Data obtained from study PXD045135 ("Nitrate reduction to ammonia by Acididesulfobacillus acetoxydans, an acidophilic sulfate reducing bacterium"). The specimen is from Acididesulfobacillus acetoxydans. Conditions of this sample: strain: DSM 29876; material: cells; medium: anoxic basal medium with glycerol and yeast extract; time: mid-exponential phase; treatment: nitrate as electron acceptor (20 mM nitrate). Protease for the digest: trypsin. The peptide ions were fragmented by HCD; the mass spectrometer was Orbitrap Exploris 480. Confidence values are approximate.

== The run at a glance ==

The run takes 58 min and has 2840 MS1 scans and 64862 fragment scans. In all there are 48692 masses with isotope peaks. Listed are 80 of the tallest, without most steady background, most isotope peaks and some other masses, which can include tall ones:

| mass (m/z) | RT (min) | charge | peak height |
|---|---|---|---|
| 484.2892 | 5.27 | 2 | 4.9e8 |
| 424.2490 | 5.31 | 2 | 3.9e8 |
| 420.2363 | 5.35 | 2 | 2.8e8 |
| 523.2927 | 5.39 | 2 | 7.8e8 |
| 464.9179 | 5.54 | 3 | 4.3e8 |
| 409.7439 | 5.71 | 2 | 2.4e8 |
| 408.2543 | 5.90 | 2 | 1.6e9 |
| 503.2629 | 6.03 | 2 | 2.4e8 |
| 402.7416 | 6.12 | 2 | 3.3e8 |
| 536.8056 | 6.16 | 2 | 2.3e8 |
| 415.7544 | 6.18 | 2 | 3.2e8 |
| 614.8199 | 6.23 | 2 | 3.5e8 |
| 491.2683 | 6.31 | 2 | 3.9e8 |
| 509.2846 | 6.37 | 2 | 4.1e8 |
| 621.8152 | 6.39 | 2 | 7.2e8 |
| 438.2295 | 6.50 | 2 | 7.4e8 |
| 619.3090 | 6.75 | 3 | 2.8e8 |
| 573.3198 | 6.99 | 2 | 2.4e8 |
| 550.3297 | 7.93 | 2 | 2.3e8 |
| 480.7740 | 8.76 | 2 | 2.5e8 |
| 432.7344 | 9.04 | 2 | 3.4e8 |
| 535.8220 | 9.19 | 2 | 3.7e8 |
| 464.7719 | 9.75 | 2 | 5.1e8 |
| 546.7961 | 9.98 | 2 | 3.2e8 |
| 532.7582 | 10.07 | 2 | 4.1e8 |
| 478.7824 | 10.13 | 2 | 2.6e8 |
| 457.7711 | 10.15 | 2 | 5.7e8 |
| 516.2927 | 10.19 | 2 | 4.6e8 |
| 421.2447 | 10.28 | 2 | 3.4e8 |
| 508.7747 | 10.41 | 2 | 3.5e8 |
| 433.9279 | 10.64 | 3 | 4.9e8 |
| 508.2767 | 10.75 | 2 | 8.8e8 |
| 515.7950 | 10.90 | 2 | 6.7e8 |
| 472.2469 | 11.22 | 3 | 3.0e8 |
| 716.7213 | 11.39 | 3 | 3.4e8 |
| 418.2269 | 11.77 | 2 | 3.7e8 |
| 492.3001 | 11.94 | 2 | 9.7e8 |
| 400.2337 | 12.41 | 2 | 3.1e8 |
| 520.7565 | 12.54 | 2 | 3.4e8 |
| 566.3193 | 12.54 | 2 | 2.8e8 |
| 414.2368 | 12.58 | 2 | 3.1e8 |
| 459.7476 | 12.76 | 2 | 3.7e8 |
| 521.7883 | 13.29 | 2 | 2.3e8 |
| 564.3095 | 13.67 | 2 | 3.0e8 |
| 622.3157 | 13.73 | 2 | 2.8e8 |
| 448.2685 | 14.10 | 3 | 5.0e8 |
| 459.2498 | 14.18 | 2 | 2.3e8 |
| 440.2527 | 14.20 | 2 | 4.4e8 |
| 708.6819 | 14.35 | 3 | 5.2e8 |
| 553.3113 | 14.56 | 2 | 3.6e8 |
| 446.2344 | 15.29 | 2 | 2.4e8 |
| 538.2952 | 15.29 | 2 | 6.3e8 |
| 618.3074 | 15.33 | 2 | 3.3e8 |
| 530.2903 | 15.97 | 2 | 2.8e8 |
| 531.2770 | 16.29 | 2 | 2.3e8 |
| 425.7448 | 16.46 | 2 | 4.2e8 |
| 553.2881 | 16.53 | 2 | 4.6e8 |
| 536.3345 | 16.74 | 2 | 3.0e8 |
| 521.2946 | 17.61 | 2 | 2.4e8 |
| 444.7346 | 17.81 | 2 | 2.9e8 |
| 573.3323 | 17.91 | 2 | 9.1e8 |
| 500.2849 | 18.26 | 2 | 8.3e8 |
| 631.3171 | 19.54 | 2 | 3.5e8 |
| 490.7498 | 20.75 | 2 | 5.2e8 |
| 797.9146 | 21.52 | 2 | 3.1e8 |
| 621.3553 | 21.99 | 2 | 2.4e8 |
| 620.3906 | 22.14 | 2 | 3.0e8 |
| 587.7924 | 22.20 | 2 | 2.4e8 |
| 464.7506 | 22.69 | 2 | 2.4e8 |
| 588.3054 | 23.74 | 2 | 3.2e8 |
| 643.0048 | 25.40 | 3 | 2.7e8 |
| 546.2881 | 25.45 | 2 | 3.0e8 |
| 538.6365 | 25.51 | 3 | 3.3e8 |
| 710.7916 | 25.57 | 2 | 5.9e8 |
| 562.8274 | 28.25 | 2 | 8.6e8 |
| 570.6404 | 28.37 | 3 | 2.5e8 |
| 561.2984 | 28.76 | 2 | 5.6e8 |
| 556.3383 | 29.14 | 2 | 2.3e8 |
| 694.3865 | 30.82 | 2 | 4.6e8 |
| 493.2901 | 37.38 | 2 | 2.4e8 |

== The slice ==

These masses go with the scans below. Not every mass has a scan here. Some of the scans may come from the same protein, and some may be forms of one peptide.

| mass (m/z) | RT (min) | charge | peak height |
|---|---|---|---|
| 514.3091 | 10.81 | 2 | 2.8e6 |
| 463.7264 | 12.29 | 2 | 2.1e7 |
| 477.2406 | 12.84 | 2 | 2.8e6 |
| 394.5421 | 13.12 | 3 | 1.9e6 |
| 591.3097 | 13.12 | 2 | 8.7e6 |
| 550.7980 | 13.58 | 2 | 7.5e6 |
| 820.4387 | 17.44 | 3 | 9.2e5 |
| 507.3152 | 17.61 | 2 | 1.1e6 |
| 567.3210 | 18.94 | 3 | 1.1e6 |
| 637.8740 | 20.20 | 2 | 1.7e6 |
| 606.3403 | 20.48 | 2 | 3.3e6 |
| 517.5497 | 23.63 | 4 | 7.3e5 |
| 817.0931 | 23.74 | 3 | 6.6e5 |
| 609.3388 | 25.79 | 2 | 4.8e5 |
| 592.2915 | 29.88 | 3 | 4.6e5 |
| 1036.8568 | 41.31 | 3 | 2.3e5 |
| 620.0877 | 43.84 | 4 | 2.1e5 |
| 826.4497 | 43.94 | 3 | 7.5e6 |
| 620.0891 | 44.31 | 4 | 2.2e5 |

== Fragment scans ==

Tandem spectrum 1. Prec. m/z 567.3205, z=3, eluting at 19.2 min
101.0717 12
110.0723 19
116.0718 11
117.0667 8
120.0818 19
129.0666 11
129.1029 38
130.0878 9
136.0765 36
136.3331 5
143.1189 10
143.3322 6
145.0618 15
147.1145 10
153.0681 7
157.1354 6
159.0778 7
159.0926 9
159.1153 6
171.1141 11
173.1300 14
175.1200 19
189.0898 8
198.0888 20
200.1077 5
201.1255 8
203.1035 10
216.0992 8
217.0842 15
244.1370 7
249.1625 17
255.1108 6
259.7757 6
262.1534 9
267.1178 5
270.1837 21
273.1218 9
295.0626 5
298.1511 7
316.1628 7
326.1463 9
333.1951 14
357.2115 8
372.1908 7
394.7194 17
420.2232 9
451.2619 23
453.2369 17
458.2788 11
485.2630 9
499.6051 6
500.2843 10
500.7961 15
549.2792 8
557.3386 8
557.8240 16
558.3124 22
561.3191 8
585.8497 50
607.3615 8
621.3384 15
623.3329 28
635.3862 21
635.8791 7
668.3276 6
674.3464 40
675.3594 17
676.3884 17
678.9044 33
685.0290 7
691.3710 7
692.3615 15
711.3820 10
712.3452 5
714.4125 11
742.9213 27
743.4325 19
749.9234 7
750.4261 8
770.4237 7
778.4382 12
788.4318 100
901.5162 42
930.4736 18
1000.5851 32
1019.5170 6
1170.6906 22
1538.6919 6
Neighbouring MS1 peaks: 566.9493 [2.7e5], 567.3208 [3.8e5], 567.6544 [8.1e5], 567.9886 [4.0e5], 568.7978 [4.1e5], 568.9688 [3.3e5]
Plausible peptides:
1) GSAGASVGIVLPTKAESR (99%)
Source protein: Multiple sugar-binding periplasmic receptor ChvE (DEACI_0417, A0A8S0WW24)
Peak assignments: y1 +R at 175.1200 | y2 +S at 262.1534 | y6 at 691.3710 | y7 +P at 788.4318 | y7^2 at 394.7194 | y8 +L at 901.5162 | y8^2 at 451.2619 | y9 +V at 1000.5851 | y9^2 at 500.7961 | y10^2 +I at 557.3386 | y11 +G at 1170.6906 | y11^2 at 585.8497 | y12^2 +V at 635.3862 | y13^2 +S at 678.9044 | y14^2 +A at 714.4125 | b2 +GS at 145.0618 | b3 +A at 216.0992 | b4 +G at 273.1218 | y6-NH3 at 674.3464 | y7-H2O at 770.4237 | b3-H2O at 198.0888 | b4-H2O at 255.1108 | b5-H2O at 326.1463 | a2 at 117.0667 | prec-H2O^3 at 561.3191 | AG-CO internal at 101.0717 | AG internal at 129.0666 | GI-CO internal at 143.1189 | SA internal at 159.0778 | GI internal at 171.1141 | ES-CO internal at 189.0898 | ES internal at 217.0842 | VGI internal at 270.1837

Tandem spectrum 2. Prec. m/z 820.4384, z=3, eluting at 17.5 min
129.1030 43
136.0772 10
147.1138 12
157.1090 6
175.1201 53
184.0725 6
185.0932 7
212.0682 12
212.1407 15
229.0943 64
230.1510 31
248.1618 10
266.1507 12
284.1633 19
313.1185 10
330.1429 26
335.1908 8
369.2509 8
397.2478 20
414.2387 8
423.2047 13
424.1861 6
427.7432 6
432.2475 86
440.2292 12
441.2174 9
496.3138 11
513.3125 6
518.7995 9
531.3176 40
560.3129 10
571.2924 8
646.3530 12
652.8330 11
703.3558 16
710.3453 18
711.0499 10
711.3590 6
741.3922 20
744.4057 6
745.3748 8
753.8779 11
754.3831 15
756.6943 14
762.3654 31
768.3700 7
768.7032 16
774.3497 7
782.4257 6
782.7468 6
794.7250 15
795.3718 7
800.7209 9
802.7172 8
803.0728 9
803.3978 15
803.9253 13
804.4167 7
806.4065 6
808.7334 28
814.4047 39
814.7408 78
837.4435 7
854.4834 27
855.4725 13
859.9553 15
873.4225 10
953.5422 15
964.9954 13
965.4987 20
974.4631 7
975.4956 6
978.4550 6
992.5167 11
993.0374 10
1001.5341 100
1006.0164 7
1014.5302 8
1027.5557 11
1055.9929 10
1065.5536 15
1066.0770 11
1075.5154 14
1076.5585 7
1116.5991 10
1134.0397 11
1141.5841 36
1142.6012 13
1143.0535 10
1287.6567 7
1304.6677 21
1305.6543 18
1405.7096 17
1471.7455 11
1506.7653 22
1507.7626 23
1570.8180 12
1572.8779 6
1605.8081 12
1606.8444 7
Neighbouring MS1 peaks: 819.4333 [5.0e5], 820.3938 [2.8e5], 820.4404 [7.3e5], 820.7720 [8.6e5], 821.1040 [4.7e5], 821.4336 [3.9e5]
Plausible peptides:
1) NNTKPSVIVTTYNN(-17.03)GKVDVPSTK (45%)
2) NNTKPSVIVTTYN(-17.03)NGKVDVPSTK (25%)
Source protein: Multiple sugar-binding periplasmic receptor ChvE (DEACI_0417, A0A8S0WW24), if the peptide is right
Peak assignments for the first candidate: y1 +K at 147.1138 | y2 +T at 248.1618 | y3 +S at 335.1908 | y4 +P at 432.2475 | y5 +V at 531.3176 | y6 +D at 646.3530 | y10 at 1027.5557 | y11 +N at 1141.5841 | y11^2 at 571.2924 | y12 +Y at 1304.6677 | y12^2 at 652.8330 | y13 +T at 1405.7096 | y13^2 at 703.3558 | y14 +T at 1506.7653 | y14^2 at 753.8779 | y15 +V at 1605.8081 | y16^2 +I at 859.9553 | y19^2 +PSV at 1001.5341 | y21^3 +TK at 744.4057 | y22^3 +N at 782.4257 | b2 +NN at 229.0943 | b3 +T at 330.1429 | b7 at 741.3922 | b8 +I at 854.4834 | b8^2 at 427.7432 | b9 +V at 953.5422 | b18^2 at 964.9954 | b19^2 +V at 1014.5302 | y1-H2O at 129.1030 | y2-H2O at 230.1510 | y4-H2O at 414.2387 | y5-H2O at 513.3125 | y14-NH3^2 at 745.3748 | y19-H2O^2 at 992.5167 | b2-NH3 at 212.0682 | b3-NH3 at 313.1185 | b4-H2O at 440.2292 | b4-NH3 at 441.2174 | b8-NH3 at 837.4435 | b10-H2O^2 at 518.7995 | b19-NH3^2 at 1006.0164 | PS internal at 185.0932 | PSV-H2O internal at 266.1507 | PSV internal at 284.1633 | PSVI internal at 397.2478 | PSVIV internal at 496.3138 | imm(Y) at 136.0772 | y14^2 13C at 754.3831 | b18^2 13C at 965.4987 | y14 13C at 1507.7626

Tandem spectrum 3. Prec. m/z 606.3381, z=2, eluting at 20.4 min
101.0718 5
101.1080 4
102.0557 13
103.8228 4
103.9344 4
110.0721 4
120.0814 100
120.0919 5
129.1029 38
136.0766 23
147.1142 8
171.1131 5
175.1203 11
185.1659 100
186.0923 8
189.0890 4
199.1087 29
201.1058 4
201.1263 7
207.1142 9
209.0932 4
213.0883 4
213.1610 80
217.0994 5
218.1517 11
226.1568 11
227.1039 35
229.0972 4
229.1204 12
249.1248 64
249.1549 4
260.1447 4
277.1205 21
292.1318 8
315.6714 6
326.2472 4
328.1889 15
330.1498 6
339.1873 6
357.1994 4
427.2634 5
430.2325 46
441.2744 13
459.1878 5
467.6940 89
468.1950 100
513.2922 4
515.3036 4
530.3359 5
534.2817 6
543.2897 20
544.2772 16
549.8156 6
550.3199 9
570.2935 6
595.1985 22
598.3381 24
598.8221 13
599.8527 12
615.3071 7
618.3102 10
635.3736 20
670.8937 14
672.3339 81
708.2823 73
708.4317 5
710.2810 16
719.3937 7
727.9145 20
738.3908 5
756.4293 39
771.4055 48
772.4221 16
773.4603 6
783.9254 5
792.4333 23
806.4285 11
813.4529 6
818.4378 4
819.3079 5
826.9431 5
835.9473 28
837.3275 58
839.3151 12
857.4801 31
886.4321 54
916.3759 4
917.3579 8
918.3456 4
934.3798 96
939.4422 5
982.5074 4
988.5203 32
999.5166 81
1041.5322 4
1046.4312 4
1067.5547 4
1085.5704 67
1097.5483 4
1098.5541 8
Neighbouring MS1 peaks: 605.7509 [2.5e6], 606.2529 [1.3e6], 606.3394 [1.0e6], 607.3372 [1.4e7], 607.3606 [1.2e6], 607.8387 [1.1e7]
Plausible peptides:
1) LVLDVGANPDAK (99%)
Source protein: Phosphate acyltransferase (plsX, A0A8S0X0R7)
Peak assignments: y1 +K at 147.1142 | y2 +A at 218.1517 | y4 +PD at 430.2325 | y5 +N at 544.2772 | y7 +GA at 672.3339 | y8 +V at 771.4055 | y9 +D at 886.4321 | y10 +L at 999.5166 | b2 +LV at 213.1610 | b3 +L at 326.2472 | b4 +D at 441.2744 | y1-H2O at 129.1029 | y2-NH3 at 201.1263 | a2 at 185.1659 | VLD internal at 328.1889 | imm(K) at 101.1080
Likely interfering peptide: KPMTPEELLR [z=2] - y1 at 175.1203 | b2 at 226.1568 | b3 at 357.1994 | y4 at 530.3359 | y6 at 756.4293 | y7 at 857.4801 | y8 at 988.5203 | y9 at 1085.5704

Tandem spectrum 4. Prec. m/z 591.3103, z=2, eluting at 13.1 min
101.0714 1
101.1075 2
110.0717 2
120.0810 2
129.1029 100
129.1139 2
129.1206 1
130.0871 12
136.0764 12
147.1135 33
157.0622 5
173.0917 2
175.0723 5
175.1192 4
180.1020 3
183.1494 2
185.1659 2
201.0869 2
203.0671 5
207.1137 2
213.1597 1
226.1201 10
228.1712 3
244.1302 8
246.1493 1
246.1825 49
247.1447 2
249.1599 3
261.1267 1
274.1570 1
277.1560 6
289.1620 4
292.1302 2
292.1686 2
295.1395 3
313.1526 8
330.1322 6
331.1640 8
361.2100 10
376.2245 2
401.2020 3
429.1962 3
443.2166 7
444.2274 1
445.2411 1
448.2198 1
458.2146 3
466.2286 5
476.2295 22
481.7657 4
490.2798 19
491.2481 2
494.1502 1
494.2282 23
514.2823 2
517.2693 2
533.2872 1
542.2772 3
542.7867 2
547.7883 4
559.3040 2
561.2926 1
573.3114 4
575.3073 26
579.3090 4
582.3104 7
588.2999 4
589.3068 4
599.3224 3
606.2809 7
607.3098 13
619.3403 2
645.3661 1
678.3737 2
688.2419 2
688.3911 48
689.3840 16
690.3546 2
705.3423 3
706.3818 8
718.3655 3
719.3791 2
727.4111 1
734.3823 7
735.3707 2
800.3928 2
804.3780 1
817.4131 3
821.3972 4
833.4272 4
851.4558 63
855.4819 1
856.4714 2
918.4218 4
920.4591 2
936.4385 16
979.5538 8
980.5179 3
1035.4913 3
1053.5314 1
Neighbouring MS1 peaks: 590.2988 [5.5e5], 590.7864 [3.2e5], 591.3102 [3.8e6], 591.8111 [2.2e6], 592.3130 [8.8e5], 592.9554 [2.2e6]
Plausible peptides:
1) SDKYLVDDVK (99%)
Source protein: Multiple sugar-binding periplasmic receptor ChvE (DEACI_0417, A0A8S0WW24)
Peak assignments: y1 +K at 147.1135 | y2 +V at 246.1825 | y3 +D at 361.2100 | y5 +VD at 575.3073 | y6 +L at 688.3911 | y7 +Y at 851.4558 | y8 +K at 979.5538 | y8^2 at 490.2798 | y9^2 +D at 547.7883 | b2 +SD at 203.0671 | b3 +K at 331.1640 | b4 +Y at 494.2282 | b5 +L at 607.3098 | b6 +V at 706.3818 | b8 +DD at 936.4385 | y1-H2O at 129.1029 | y1-NH3 at 130.0871 | y2-H2O at 228.1712 | y8-NH3^2 at 481.7657 | b3-H2O at 313.1526 | b5-H2O at 589.3068 | b7-NH3 at 804.3780 | b8-H2O at 918.4218 | a2 at 175.0723 | a4 at 466.2286 | prec-H2O^2 at 582.3104 | LV-CO internal at 185.1659 | LV internal at 213.1597 | DK internal at 244.1302 | YL-CO internal at 249.1599 | YL internal at 277.1560 | KY internal at 292.1686 | VDD internal at 330.1322 | YLV internal at 376.2245 | LVDD internal at 443.2166 | imm(K) at 101.1075 | imm(Y) at 136.0764

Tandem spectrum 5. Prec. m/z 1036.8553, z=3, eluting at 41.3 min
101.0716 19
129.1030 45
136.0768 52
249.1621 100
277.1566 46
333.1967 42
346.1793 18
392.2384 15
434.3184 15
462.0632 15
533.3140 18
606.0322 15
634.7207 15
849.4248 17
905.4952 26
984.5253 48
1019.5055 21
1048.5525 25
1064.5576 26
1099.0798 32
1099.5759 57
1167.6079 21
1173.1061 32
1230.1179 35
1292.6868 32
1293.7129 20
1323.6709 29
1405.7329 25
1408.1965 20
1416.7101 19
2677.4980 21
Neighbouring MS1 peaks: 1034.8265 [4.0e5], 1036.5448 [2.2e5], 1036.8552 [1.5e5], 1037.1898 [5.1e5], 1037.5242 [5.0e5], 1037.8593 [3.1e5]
Plausible peptides:
1) IYSTGQDFTQASLQYILDGKQSMTVWK (90%)
Source protein: Multiple sugar-binding periplasmic receptor ChvE (DEACI_0417, A0A8S0WW24)
Peak assignments: y2 +WK at 333.1967 | y4 +TV at 533.3140 | y9 at 1064.5576 | y11 +LD at 1292.6868 | y12 +I at 1405.7329 | y15^2 +LQY at 905.4952 | y17^2 +AS at 984.5253 | y18^2 +Q at 1048.5525 | y19^2 +T at 1099.0798 | y21^2 +DF at 1230.1179 | y25^2 at 1416.7101 | b2 +IY at 277.1566 | y1-H2O at 129.1030 | y25-NH3^2 at 1408.1965 | b3-H2O at 346.1793 | a2 at 249.1621 | imm(Q) at 101.0716 | imm(Y) at 136.0768 | y19^2 13C at 1099.5759

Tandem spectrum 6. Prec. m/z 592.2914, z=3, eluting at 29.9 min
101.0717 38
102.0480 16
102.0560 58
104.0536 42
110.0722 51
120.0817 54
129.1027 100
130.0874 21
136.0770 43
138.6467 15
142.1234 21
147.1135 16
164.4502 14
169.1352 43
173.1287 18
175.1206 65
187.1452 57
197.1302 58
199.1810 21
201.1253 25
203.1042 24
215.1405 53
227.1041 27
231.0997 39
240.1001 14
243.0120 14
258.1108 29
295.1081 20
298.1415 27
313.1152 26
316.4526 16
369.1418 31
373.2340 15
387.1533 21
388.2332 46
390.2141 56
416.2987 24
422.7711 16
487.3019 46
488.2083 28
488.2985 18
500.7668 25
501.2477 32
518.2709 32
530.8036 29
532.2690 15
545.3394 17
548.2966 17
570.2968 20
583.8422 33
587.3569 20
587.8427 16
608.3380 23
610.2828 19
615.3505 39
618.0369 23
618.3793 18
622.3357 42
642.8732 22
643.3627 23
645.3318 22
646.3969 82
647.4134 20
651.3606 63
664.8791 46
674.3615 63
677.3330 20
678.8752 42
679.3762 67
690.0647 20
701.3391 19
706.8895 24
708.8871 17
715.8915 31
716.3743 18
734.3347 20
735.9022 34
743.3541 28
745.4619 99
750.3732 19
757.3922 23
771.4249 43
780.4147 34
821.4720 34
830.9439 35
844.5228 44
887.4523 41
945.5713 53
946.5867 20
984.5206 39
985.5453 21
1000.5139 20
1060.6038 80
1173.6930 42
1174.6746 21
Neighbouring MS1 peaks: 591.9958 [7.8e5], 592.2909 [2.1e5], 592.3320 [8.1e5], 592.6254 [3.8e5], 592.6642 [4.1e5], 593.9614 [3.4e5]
Plausible peptides:
1) ESNMAEIISVMHSAQK (75%)
Source protein: DsrE/DsrF-like family (DEACI_2621, A0A8S0WZK7), if the peptide is right
Peak assignments: y1 +K at 147.1135 | y5 at 570.2968 | y6 +M at 701.3391 | y8 +SV at 887.4523 | y9 +I at 1000.5139 | y9^2 at 500.7668 | y1-H2O at 129.1027 | y1-NH3 at 130.0874 | y10-H2O^2 at 548.2966 | b3-H2O at 313.1152 | a1 at 102.0560 | imm(Q) at 101.0717 | imm(M) at 104.0536 | imm(H) at 110.0722
Likely interfering peptide: ITEEQIDTVVTEIKR [z=3] - y1 at 175.1206 | b2 at 215.1405 | y3 at 416.2987 | y4 at 545.3394 | y6 at 745.4619 | y7 at 844.5228 | y8 at 945.5713 | y9 at 1060.6038

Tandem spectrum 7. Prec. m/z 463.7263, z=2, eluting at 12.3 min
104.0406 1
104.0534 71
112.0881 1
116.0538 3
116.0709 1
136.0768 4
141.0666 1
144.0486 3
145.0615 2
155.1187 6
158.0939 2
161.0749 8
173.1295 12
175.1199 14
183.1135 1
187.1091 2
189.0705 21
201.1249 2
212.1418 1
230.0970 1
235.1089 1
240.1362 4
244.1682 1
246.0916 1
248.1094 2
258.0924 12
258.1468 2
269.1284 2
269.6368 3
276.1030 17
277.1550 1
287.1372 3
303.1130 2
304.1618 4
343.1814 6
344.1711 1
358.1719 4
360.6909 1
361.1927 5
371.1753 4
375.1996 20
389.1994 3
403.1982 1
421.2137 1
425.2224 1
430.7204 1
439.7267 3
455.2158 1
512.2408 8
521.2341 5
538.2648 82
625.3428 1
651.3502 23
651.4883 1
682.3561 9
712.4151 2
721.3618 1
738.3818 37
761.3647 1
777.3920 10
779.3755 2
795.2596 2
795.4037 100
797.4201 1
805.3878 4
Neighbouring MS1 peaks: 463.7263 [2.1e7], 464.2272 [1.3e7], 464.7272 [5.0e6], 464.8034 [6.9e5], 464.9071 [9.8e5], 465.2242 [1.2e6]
Plausible peptides:
1) MGSIYAER (99%)
Source protein: Phosphate acyltransferase (plsX, A0A8S0X0R7)
Peak assignments: y1 +R at 175.1199 | y2 +E at 304.1618 | y3 +A at 375.1996 | y4 +Y at 538.2648 | y4^2 at 269.6368 | y5 +I at 651.3502 | y6 +S at 738.3818 | y7 +G at 795.4037 | b2 +MG at 189.0705 | b3 +S at 276.1030 | y1-NH3 at 158.0939 | y2-NH3 at 287.1372 | y3-NH3 at 358.1719 | y4-NH3 at 521.2341 | y6-NH3 at 721.3618 | y6-H2O^2 at 360.6909 | y7-H2O at 777.3920 | y7-H2O^2 at 389.1994 | b3-H2O at 258.0924 | b4-H2O at 371.1753 | a2 at 161.0749 | a3 at 248.1094 | prec-NH3^2 at 455.2158 | GS internal at 145.0615 | SI-CO internal at 173.1295 | SI-H2O internal at 183.1135 | SI internal at 201.1249 | YA internal at 235.1089 | GSI-H2O internal at 240.1362 | GSI internal at 258.1468 | IY internal at 277.1550 | GSIY internal at 421.2137 | imm(M) at 104.0534 | imm(R-NH3) at 112.0881 | imm(Y) at 136.0768

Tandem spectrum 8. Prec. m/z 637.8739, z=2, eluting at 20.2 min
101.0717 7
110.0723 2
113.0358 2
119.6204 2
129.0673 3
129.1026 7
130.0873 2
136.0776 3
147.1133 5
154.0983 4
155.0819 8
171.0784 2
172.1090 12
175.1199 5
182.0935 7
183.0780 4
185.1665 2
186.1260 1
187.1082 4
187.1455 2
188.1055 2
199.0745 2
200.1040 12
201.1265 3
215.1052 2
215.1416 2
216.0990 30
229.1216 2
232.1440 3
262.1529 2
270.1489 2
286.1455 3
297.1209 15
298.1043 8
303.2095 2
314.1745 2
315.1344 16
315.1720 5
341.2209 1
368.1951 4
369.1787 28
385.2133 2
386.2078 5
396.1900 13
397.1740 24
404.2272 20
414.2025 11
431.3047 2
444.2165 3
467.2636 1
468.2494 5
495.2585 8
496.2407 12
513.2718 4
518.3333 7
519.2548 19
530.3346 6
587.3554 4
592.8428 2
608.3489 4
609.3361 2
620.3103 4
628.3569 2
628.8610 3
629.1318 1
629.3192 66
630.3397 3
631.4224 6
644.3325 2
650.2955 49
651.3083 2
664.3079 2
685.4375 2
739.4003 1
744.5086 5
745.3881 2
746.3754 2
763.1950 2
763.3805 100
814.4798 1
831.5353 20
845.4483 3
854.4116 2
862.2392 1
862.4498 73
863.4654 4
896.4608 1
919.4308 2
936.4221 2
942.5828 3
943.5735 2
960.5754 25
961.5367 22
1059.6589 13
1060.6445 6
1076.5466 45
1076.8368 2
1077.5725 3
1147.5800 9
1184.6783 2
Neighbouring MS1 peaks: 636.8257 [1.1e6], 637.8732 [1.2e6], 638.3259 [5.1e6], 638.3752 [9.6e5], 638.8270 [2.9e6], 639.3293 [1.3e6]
Plausible peptides:
1) TNVESLISKGVK (99%)
Source protein: Multiple sugar-binding periplasmic receptor ChvE (DEACI_0417, A0A8S0WW24)
Peak assignments: y1 +K at 147.1133 | y3 +GV at 303.2095 | y4 +K at 431.3047 | y5 +S at 518.3333 | y6 +I at 631.4224 | y7 +L at 744.5086 | y8 +S at 831.5353 | y9 +E at 960.5754 | y10 +V at 1059.6589 | y10^2 at 530.3346 | y11^2 +N at 587.3554 | b2 +TN at 216.0990 | b3 +V at 315.1720 | b4 +E at 444.2165 | b6 +SL at 644.3325 | y1-H2O at 129.1026 | y1-NH3 at 130.0873 | y9-H2O at 942.5828 | y9-NH3 at 943.5735 | b2-NH3 at 199.0745 | b7-H2O at 739.4003 | a2 at 188.1055 | prec-H2O^2 at 628.8610

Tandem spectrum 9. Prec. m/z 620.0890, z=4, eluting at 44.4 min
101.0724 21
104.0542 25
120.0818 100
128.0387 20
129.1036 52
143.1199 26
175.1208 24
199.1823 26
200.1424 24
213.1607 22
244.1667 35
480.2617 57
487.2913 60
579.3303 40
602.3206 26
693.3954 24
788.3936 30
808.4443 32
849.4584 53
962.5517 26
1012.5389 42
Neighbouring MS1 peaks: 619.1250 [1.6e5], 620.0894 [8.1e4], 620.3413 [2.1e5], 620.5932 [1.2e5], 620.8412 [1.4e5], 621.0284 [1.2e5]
Plausible peptides:
1) LSHAQLAQIIGQITTNWDPATAK (60%)
Source protein: Multiple sugar-binding periplasmic receptor ChvE (DEACI_0417, A0A8S0WW24), if the peptide is right
Peak assignments: y5 at 487.2913 | y6 +D at 602.3206 | y7 +W at 788.3936 | b8 at 849.4584 | b9 +I at 962.5517 | y1-H2O at 129.1036 | y2-H2O at 200.1424 | imm(Q) at 101.0724

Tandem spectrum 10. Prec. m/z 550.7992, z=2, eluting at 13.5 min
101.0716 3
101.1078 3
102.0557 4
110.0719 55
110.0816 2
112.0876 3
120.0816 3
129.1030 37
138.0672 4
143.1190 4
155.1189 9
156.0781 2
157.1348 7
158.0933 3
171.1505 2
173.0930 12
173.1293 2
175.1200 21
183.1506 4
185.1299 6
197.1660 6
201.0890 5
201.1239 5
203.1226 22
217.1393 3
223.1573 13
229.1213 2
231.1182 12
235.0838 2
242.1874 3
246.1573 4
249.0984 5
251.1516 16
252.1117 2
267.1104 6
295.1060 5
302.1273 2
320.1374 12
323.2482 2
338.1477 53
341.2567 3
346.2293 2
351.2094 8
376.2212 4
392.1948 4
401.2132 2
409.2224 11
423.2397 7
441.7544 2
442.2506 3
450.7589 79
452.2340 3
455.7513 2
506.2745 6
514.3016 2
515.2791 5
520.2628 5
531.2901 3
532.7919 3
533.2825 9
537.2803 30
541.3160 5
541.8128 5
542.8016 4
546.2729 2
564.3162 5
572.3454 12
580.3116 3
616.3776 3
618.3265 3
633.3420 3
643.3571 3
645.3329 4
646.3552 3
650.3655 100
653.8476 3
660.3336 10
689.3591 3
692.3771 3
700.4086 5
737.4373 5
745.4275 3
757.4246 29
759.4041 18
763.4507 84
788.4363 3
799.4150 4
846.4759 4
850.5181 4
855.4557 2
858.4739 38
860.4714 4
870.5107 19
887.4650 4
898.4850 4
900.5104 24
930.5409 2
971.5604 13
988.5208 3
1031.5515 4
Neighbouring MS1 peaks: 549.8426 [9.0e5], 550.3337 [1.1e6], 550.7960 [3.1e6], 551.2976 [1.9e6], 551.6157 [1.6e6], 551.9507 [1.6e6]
Plausible peptides:
1) AEHLLQYAR (99%)
Source protein: Phosphate acyltransferase (plsX, A0A8S0X0R7)
Peak assignments: y1 +R at 175.1200 | y2 +A at 246.1573 | y3 +Y at 409.2224 | y4 +Q at 537.2803 | y5 +L at 650.3655 | y6 +L at 763.4507 | y7 +H at 900.5104 | y7^2 at 450.7589 | y8^2 +E at 515.2791 | b2 +AE at 201.0890 | b3 +H at 338.1477 | b5 +LL at 564.3162 | b6 +Q at 692.3771 | y1-NH3 at 158.0933 | y3-NH3 at 392.1948 | y5-NH3 at 633.3420 | y8-H2O^2 at 506.2745 | b3-H2O at 320.1374 | a2 at 173.0930 | HL-CO internal at 223.1573 | EH-H2O internal at 249.0984 | HL internal at 251.1516 | EH internal at 267.1104 | imm(Q) at 101.0716 | imm(E) at 102.0557 | imm(H) at 110.0719 | imm(R-NH3) at 112.0876
Likely interfering peptide: KIVVEENIR [z=2] - b2 at 242.1874 | b3 at 341.2567 | y4 at 531.2901 | y5 at 660.3336 | y6 at 759.4041 | y7 at 858.4739 | y8 at 971.5604

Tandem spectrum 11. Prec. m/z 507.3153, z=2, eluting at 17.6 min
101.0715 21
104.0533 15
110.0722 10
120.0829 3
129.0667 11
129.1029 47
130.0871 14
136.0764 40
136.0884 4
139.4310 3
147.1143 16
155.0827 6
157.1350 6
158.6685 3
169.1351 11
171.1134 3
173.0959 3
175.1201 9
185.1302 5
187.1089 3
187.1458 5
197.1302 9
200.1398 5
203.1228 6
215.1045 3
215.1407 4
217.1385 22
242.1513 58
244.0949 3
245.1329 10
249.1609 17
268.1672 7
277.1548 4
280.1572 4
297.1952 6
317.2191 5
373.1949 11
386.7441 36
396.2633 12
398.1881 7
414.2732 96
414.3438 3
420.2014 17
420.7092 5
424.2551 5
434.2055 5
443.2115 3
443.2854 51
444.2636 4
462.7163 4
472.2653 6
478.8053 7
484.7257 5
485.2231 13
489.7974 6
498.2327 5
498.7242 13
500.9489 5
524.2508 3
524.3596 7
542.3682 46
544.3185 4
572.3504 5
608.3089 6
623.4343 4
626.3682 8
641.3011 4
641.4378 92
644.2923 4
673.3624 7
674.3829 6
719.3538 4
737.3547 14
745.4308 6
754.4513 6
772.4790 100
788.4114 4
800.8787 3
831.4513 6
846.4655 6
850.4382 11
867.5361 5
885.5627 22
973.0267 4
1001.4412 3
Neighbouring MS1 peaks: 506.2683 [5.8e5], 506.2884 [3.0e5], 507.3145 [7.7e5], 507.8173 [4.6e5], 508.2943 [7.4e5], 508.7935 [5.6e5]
Plausible peptides:
1) GALMVKPGLK (99%)
Source protein: Phosphate acyltransferase (plsX, A0A8S0X0R7)
Peak assignments: y1 +K at 147.1143 | y3 +GL at 317.2191 | y4 +P at 414.2732 | y5 +K at 542.3682 | y6 +V at 641.4378 | y7 +M at 772.4790 | y7^2 at 386.7441 | y8 +L at 885.5627 | y8^2 at 443.2854 | y9^2 +A at 478.8053 | b2 +GA at 129.0667 | b3 +L at 242.1513 | b4 +M at 373.1949 | b5 +V at 472.2653 | y1-H2O at 129.1029 | y1-NH3 at 130.0871 | y4-H2O at 396.2633 | a2 at 101.0715 | a5 at 444.2636 | PG internal at 155.0827 | AL-CO internal at 157.1350 | GL internal at 171.1134 | AL internal at 185.1302 | LM-CO internal at 217.1385 | LM internal at 245.1329 | PGL internal at 268.1672 | imm(M) at 104.0533

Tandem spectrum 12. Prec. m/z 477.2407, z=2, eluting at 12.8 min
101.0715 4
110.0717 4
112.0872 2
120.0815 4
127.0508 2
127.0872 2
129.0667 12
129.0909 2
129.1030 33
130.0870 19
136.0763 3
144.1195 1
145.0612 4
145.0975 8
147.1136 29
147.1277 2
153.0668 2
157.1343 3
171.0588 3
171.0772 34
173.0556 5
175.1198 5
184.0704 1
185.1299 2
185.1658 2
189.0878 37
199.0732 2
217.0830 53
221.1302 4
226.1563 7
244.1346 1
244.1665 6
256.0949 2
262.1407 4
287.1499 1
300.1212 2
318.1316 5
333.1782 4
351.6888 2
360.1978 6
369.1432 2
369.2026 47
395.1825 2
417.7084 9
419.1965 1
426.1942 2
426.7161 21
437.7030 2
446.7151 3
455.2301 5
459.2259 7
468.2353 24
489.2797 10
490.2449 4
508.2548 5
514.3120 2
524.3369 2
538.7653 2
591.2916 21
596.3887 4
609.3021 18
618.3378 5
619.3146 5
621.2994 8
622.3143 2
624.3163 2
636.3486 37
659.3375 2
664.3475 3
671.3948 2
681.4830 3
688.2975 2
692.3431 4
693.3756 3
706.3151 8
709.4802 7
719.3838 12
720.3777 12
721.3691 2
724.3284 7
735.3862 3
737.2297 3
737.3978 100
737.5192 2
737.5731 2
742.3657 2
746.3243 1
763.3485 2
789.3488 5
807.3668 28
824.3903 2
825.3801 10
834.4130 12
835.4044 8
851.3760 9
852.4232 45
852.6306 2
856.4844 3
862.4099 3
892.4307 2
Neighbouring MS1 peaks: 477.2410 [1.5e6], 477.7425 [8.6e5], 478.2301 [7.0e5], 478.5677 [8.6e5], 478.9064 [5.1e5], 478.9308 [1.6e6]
Plausible peptides:
1) TDTFRADK (99%)
Source protein: Multiple sugar-binding periplasmic receptor ChvE (DEACI_0417, A0A8S0WW24)
Peak assignments: y1 +K at 147.1136 | y2 +D at 262.1407 | y3 +A at 333.1782 | y4 +R at 489.2797 | y5 +F at 636.3486 | y6 +T at 737.3978 | y6^2 at 369.2026 | y7 +D at 852.4232 | y7^2 at 426.7161 | b2 +TD at 217.0830 | b3 +T at 318.1316 | b5 +FR at 621.2994 | b6 +A at 692.3431 | b7 +D at 807.3668 | y1-H2O at 129.1030 | y1-NH3 at 130.0870 | y5-H2O at 618.3378 | y6-H2O at 719.3838 | y6-NH3 at 720.3777 | y6-H2O^2 at 360.1978 | y7-H2O at 834.4130 | y7-NH3 at 835.4044 | y7-H2O^2 at 417.7084 | b2-H2O at 199.0732 | b3-H2O at 300.1212 | b7-H2O at 789.3488 | b7-H2O^2 at 395.1825 | a2 at 189.0878 | a6 at 664.3475 | prec-H2O^2 at 468.2353 | FRAD internal at 490.2449 | imm(R-NH3) at 112.0872 | imm(F) at 120.0815

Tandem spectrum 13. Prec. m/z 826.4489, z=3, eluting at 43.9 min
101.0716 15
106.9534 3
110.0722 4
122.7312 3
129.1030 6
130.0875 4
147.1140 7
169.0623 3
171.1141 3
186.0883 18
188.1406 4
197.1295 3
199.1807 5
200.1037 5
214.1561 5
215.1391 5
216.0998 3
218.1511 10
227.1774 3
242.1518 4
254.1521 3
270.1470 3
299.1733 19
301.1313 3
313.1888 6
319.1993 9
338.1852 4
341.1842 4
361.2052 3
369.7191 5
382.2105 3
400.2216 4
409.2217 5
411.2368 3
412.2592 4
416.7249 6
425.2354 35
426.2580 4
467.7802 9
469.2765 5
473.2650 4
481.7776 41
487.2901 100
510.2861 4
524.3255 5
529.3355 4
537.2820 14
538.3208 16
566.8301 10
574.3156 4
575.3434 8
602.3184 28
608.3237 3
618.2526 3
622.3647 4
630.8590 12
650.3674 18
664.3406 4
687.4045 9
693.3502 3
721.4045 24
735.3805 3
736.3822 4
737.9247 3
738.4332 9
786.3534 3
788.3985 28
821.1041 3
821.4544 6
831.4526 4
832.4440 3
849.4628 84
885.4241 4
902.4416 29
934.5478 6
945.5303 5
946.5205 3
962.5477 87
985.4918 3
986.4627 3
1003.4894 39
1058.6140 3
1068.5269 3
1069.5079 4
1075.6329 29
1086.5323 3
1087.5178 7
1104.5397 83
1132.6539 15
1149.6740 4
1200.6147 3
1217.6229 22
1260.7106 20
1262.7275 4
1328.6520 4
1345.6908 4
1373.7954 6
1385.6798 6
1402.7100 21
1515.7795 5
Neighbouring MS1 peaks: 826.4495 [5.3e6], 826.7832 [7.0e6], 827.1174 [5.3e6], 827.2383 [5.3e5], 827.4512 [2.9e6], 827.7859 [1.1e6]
Plausible peptides:
1) LSHAQLAQIIGQITTNWDPATAK (99%)
Source protein: Multiple sugar-binding periplasmic receptor ChvE (DEACI_0417, A0A8S0WW24)
Peak assignments: y1 +K at 147.1140 | y2 +A at 218.1511 | y3 +T at 319.1993 | y5 +PA at 487.2901 | y6 +D at 602.3184 | y7 +W at 788.3985 | y8 +N at 902.4416 | y9 +T at 1003.4894 | y10 +T at 1104.5397 | y11 +I at 1217.6229 | y12 +Q at 1345.6908 | y13 +G at 1402.7100 | y14 +I at 1515.7795 | b3 +LSH at 338.1852 | b4 +A at 409.2217 | b5 +Q at 537.2820 | b6 +L at 650.3674 | b7 +A at 721.4045 | b7^2 at 361.2052 | b8 +Q at 849.4628 | b8^2 at 425.2354 | b9 +I at 962.5477 | b9^2 at 481.7776 | b10 +I at 1075.6329 | b10^2 at 538.3208 | b11 +G at 1132.6539 | b11^2 at 566.8301 | b12 +Q at 1260.7106 | b12^2 at 630.8590 | b13 +I at 1373.7954 | b13^2 at 687.4045 | b14^2 +T at 737.9247 | y1-H2O at 129.1030 | y1-NH3 at 130.0875 | y5-H2O at 469.2765 | y9-NH3 at 986.4627 | y10-H2O at 1086.5323 | y10-NH3 at 1087.5178 | y12-NH3 at 1328.6520 | y12-H2O^2 at 664.3406 | y13-NH3 at 1385.6798 | b8-H2O at 831.4526 | b8-NH3 at 832.4440 | b8-NH3^2 at 416.7249 | b9-NH3^2 at 473.2650 | b10-NH3 at 1058.6140 | a9 at 934.5478 | IG internal at 171.1141 | GQ internal at 186.0883 | IT-H2O internal at 197.1295 | II-CO internal at 199.1807 | AQ internal at 200.1037 | QL-CO internal at 214.1561 | IT internal at 215.1391 | TN internal at 216.0998 | II internal at 227.1774 | QL internal at 242.1518 | PAT internal at 270.1470 | IGQ internal at 299.1733 | NW internal at 301.1313 | AQL internal at 313.1888 | PATA internal at 341.1842 | GQIT internal at 400.2216 | QIIG internal at 412.2592 | imm(Q) at 101.0716 | imm(H) at 110.0722

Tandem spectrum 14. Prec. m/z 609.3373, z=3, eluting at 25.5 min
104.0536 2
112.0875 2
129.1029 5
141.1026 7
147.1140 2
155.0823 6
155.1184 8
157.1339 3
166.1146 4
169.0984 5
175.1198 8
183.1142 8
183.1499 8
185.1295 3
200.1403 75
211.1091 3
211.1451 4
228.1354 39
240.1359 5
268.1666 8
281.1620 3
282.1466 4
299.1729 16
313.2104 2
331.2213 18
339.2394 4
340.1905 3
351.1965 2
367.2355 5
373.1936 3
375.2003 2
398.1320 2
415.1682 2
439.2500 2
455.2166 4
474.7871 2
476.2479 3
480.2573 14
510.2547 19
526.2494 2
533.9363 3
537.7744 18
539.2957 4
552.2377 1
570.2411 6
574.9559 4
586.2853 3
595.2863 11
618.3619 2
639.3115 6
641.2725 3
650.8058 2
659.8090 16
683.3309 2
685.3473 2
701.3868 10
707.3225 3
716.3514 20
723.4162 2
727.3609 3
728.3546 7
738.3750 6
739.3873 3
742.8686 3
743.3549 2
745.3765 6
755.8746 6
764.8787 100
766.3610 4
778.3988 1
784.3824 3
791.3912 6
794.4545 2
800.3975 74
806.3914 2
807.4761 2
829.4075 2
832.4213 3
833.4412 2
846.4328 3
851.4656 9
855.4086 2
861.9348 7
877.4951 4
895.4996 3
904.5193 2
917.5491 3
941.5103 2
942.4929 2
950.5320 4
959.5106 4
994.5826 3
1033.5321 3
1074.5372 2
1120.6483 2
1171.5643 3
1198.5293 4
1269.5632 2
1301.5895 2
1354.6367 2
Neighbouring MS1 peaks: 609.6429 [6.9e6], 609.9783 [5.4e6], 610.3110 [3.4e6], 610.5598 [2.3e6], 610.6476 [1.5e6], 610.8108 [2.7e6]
Plausible peptides:
1) GVERPAIATVMPTLEGGK (90%)
Source protein: Phosphate acyltransferase (plsX, A0A8S0X0R7)
Peak assignments: y1 +K at 147.1140 | y7 at 701.3868 | y7^2 at 351.1965 | y8 +M at 832.4213 | b5 at 539.2957 | b7 +AI at 723.4162 | b8 +A at 794.4545 | b9 +T at 895.4996 | b10 +V at 994.5826 | b9-H2O at 877.4951 | b9-H2O^2 at 439.2500 | a2 at 129.1029 | imm(M) at 104.0536 | imm(R-NH3) at 112.0875
Likely interfering peptide: PGLVLVYTGNGK [z=2] - b2 at 155.0823 | b3 at 268.1666 | b4 at 367.2355 | y4 at 375.2003 | y5 at 476.2479 | y6 at 639.3115 | y8 at 851.4656 | y9 at 950.5320

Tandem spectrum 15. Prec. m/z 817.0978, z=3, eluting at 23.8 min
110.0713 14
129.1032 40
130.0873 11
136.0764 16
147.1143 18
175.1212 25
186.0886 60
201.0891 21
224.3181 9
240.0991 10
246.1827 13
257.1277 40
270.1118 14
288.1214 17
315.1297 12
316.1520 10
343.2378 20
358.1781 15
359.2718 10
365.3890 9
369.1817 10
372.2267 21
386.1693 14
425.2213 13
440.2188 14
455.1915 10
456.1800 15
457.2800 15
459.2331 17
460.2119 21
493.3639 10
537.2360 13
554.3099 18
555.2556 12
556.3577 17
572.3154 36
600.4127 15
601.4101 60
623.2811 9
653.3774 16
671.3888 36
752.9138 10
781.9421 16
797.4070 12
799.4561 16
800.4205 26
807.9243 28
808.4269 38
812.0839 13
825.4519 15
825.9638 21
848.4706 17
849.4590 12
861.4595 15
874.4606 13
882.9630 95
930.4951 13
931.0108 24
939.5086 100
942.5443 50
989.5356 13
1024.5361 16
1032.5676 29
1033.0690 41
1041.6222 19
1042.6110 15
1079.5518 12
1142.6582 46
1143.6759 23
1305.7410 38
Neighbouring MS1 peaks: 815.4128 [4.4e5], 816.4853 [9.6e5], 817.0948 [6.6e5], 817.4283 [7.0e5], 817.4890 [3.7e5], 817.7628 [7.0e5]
Plausible peptides:
1) ANAESVIN(+0.98)SSGLYTVSNGKVNPVK (99%)
Source protein: Multiple sugar-binding periplasmic receptor ChvE (DEACI_0417, A0A8S0WW24)
Peak assignments: y1 +K at 147.1143 | y2 +V at 246.1827 | y3 +P at 343.2378 | y4 +N at 457.2800 | y5 +V at 556.3577 | y9 at 942.5443 | y10 +V at 1041.6222 | y11 +T at 1142.6582 | y12 +Y at 1305.7410 | y12^2 at 653.3774 | y15^2 +SGL at 781.9421 | y16^2 +S at 825.4519 | y17^2 +N(+0.98) at 882.9630 | y18^2 +I at 939.5086 | y20^2 +SV at 1032.5676 | b2 +AN at 186.0886 | b3 +A at 257.1277 | b4 +E at 386.1693 | y1-H2O at 129.1032 | y1-NH3 at 130.0873 | y17-NH3^2 at 874.4606 | y18-H2O^2 at 930.4951 | y18-NH3^2 at 931.0108 | b3-NH3 at 240.0991 | b5-H2O at 455.1915 | b5-NH3 at 456.1800 | AE internal at 201.0891 | AES-H2O internal at 270.1118 | AES internal at 288.1214 | NAE internal at 315.1297 | ESV internal at 316.1520 | imm(Y) at 136.0764 | y20^2 13C at 1033.0690

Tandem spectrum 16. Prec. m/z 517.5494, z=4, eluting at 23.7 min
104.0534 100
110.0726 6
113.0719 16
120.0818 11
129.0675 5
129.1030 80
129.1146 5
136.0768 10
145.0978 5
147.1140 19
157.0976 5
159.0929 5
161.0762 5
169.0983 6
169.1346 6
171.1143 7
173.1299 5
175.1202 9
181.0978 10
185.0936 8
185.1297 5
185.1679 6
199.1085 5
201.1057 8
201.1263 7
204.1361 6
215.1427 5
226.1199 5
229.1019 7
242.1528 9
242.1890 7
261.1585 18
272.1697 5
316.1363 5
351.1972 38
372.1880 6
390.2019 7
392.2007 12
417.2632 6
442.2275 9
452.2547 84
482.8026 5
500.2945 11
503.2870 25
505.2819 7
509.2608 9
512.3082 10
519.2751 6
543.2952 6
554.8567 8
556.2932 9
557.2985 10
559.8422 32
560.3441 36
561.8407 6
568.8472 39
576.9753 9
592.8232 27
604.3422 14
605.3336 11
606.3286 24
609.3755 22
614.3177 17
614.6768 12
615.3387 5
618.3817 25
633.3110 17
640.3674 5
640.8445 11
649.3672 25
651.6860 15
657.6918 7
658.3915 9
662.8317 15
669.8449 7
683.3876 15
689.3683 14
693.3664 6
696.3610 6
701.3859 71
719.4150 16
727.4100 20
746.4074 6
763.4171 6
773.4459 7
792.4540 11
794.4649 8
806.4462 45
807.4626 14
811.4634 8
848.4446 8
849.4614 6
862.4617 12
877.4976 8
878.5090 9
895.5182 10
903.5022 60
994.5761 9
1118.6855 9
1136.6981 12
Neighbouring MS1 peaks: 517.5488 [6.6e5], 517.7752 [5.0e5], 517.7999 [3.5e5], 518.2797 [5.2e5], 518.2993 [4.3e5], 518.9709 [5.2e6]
Compared with scan 14, the neutral mass is about 241.18 Da heavier. Shared peaks include that scan's y1, y7 and y7^2. Shifted by that mass: scan 14's b9 to 1136.6981 (b11 here).
Plausible peptides:
1) IKGVERPAIATVMPTLEGGK (99%)
Source protein: Phosphate acyltransferase (plsX, A0A8S0X0R7)
Peak assignments: y1 +K at 147.1140 | y2 +G at 204.1361 | y3 +G at 261.1585 | y4 +E at 390.2019 | y5 +L at 503.2870 | y6 +T at 604.3422 | y7 +P at 701.3859 | y7^2 at 351.1972 | b2 +IK at 242.1890 | b9^2 at 482.8026 | b11 +AT at 1136.6981 | b11^2 at 568.8472 | b12^2 +V at 618.3817 | y1-H2O at 129.1030 | y4-H2O at 372.1880 | y11-H2O^2 at 543.2952 | b11-H2O at 1118.6855 | b11-H2O^2 at 559.8422 | b12-H2O^2 at 609.3755 | imm(M) at 104.0534 | imm(R) at 129.1146 | b11-H2O^2 13C at 560.3441
Likely interfering peptide: MPSITLMNK [z=2] - b2 at 229.1019 | b3 at 316.1363 | y3 at 392.2007 | y4 at 505.2819 | y5 at 606.3286 | y6 at 719.4150 | y7 at 806.4462 | y8 at 903.5022

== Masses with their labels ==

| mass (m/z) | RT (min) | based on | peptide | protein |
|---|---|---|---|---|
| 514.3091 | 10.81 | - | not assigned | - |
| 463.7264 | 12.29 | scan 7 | MGSIYAER | plsX |
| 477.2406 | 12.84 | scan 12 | TDTFRADK | Multiple sugar-binding periplasmic receptor ChvE (A0A8S0WW24) |
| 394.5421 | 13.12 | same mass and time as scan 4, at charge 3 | SDKYLVDDVK | Multiple sugar-binding periplasmic receptor ChvE (A0A8S0WW24) |
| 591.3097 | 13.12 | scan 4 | SDKYLVDDVK | Multiple sugar-binding periplasmic receptor ChvE (A0A8S0WW24) |
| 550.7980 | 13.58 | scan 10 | AEHLLQYAR | plsX |
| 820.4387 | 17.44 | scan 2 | NNTKPSVIVTTYNN(-17.03)GKVDVPSTK (only a guess) | Multiple sugar-binding periplasmic receptor ChvE (A0A8S0WW24), if the peptide is right |
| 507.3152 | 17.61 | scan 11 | GALMVKPGLK | plsX |
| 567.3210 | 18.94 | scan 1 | GSAGASVGIVLPTKAESR | Multiple sugar-binding periplasmic receptor ChvE (A0A8S0WW24) |
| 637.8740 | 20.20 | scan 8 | TNVESLISKGVK | Multiple sugar-binding periplasmic receptor ChvE (A0A8S0WW24) |
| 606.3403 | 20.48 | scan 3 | LVLDVGANPDAK | plsX |
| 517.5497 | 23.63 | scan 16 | IKGVERPAIATVMPTLEGGK | plsX |
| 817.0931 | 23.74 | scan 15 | ANAESVIN(+0.98)SSGLYTVSNGKVNPVK | Multiple sugar-binding periplasmic receptor ChvE (A0A8S0WW24) |
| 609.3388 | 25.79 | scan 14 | GVERPAIATVMPTLEGGK | plsX |
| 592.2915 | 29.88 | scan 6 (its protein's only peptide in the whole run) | ESNMAEIISVMHSAQK (uncertain) | DsrE/DsrF-like family (A0A8S0WZK7), if the peptide is right (rests on one peptide) |
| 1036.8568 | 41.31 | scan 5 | IYSTGQDFTQASLQYILDGKQSMTVWK | Multiple sugar-binding periplasmic receptor ChvE (A0A8S0WW24) |
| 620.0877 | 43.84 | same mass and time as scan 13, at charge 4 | LSHAQLAQIIGQITTNWDPATAK | Multiple sugar-binding periplasmic receptor ChvE (A0A8S0WW24) |
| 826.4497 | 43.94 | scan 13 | LSHAQLAQIIGQITTNWDPATAK | Multiple sugar-binding periplasmic receptor ChvE (A0A8S0WW24) |
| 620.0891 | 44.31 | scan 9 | LSHAQLAQIIGQITTNWDPATAK (uncertain) | Multiple sugar-binding periplasmic receptor ChvE (A0A8S0WW24), if the peptide is right |

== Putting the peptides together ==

- Scans 1, 4, 5, 8, 12, 13 and 15: 7 peptides of Multiple sugar-binding periplasmic receptor ChvE (DEACI_0417, A0A8S0WW24). These scans cover residues 42-59, 88-99, 217-239, 271-278, 283-319 and 358-381 of its 381 residues. Scans 2 and 9 may belong here too.
- Scans 3, 7, 10, 11, 14 and 16: 6 peptides of Phosphate acyltransferase (plsX, A0A8S0X0R7). These scans cover residues 117-165 and 259-268 of its 331 residues.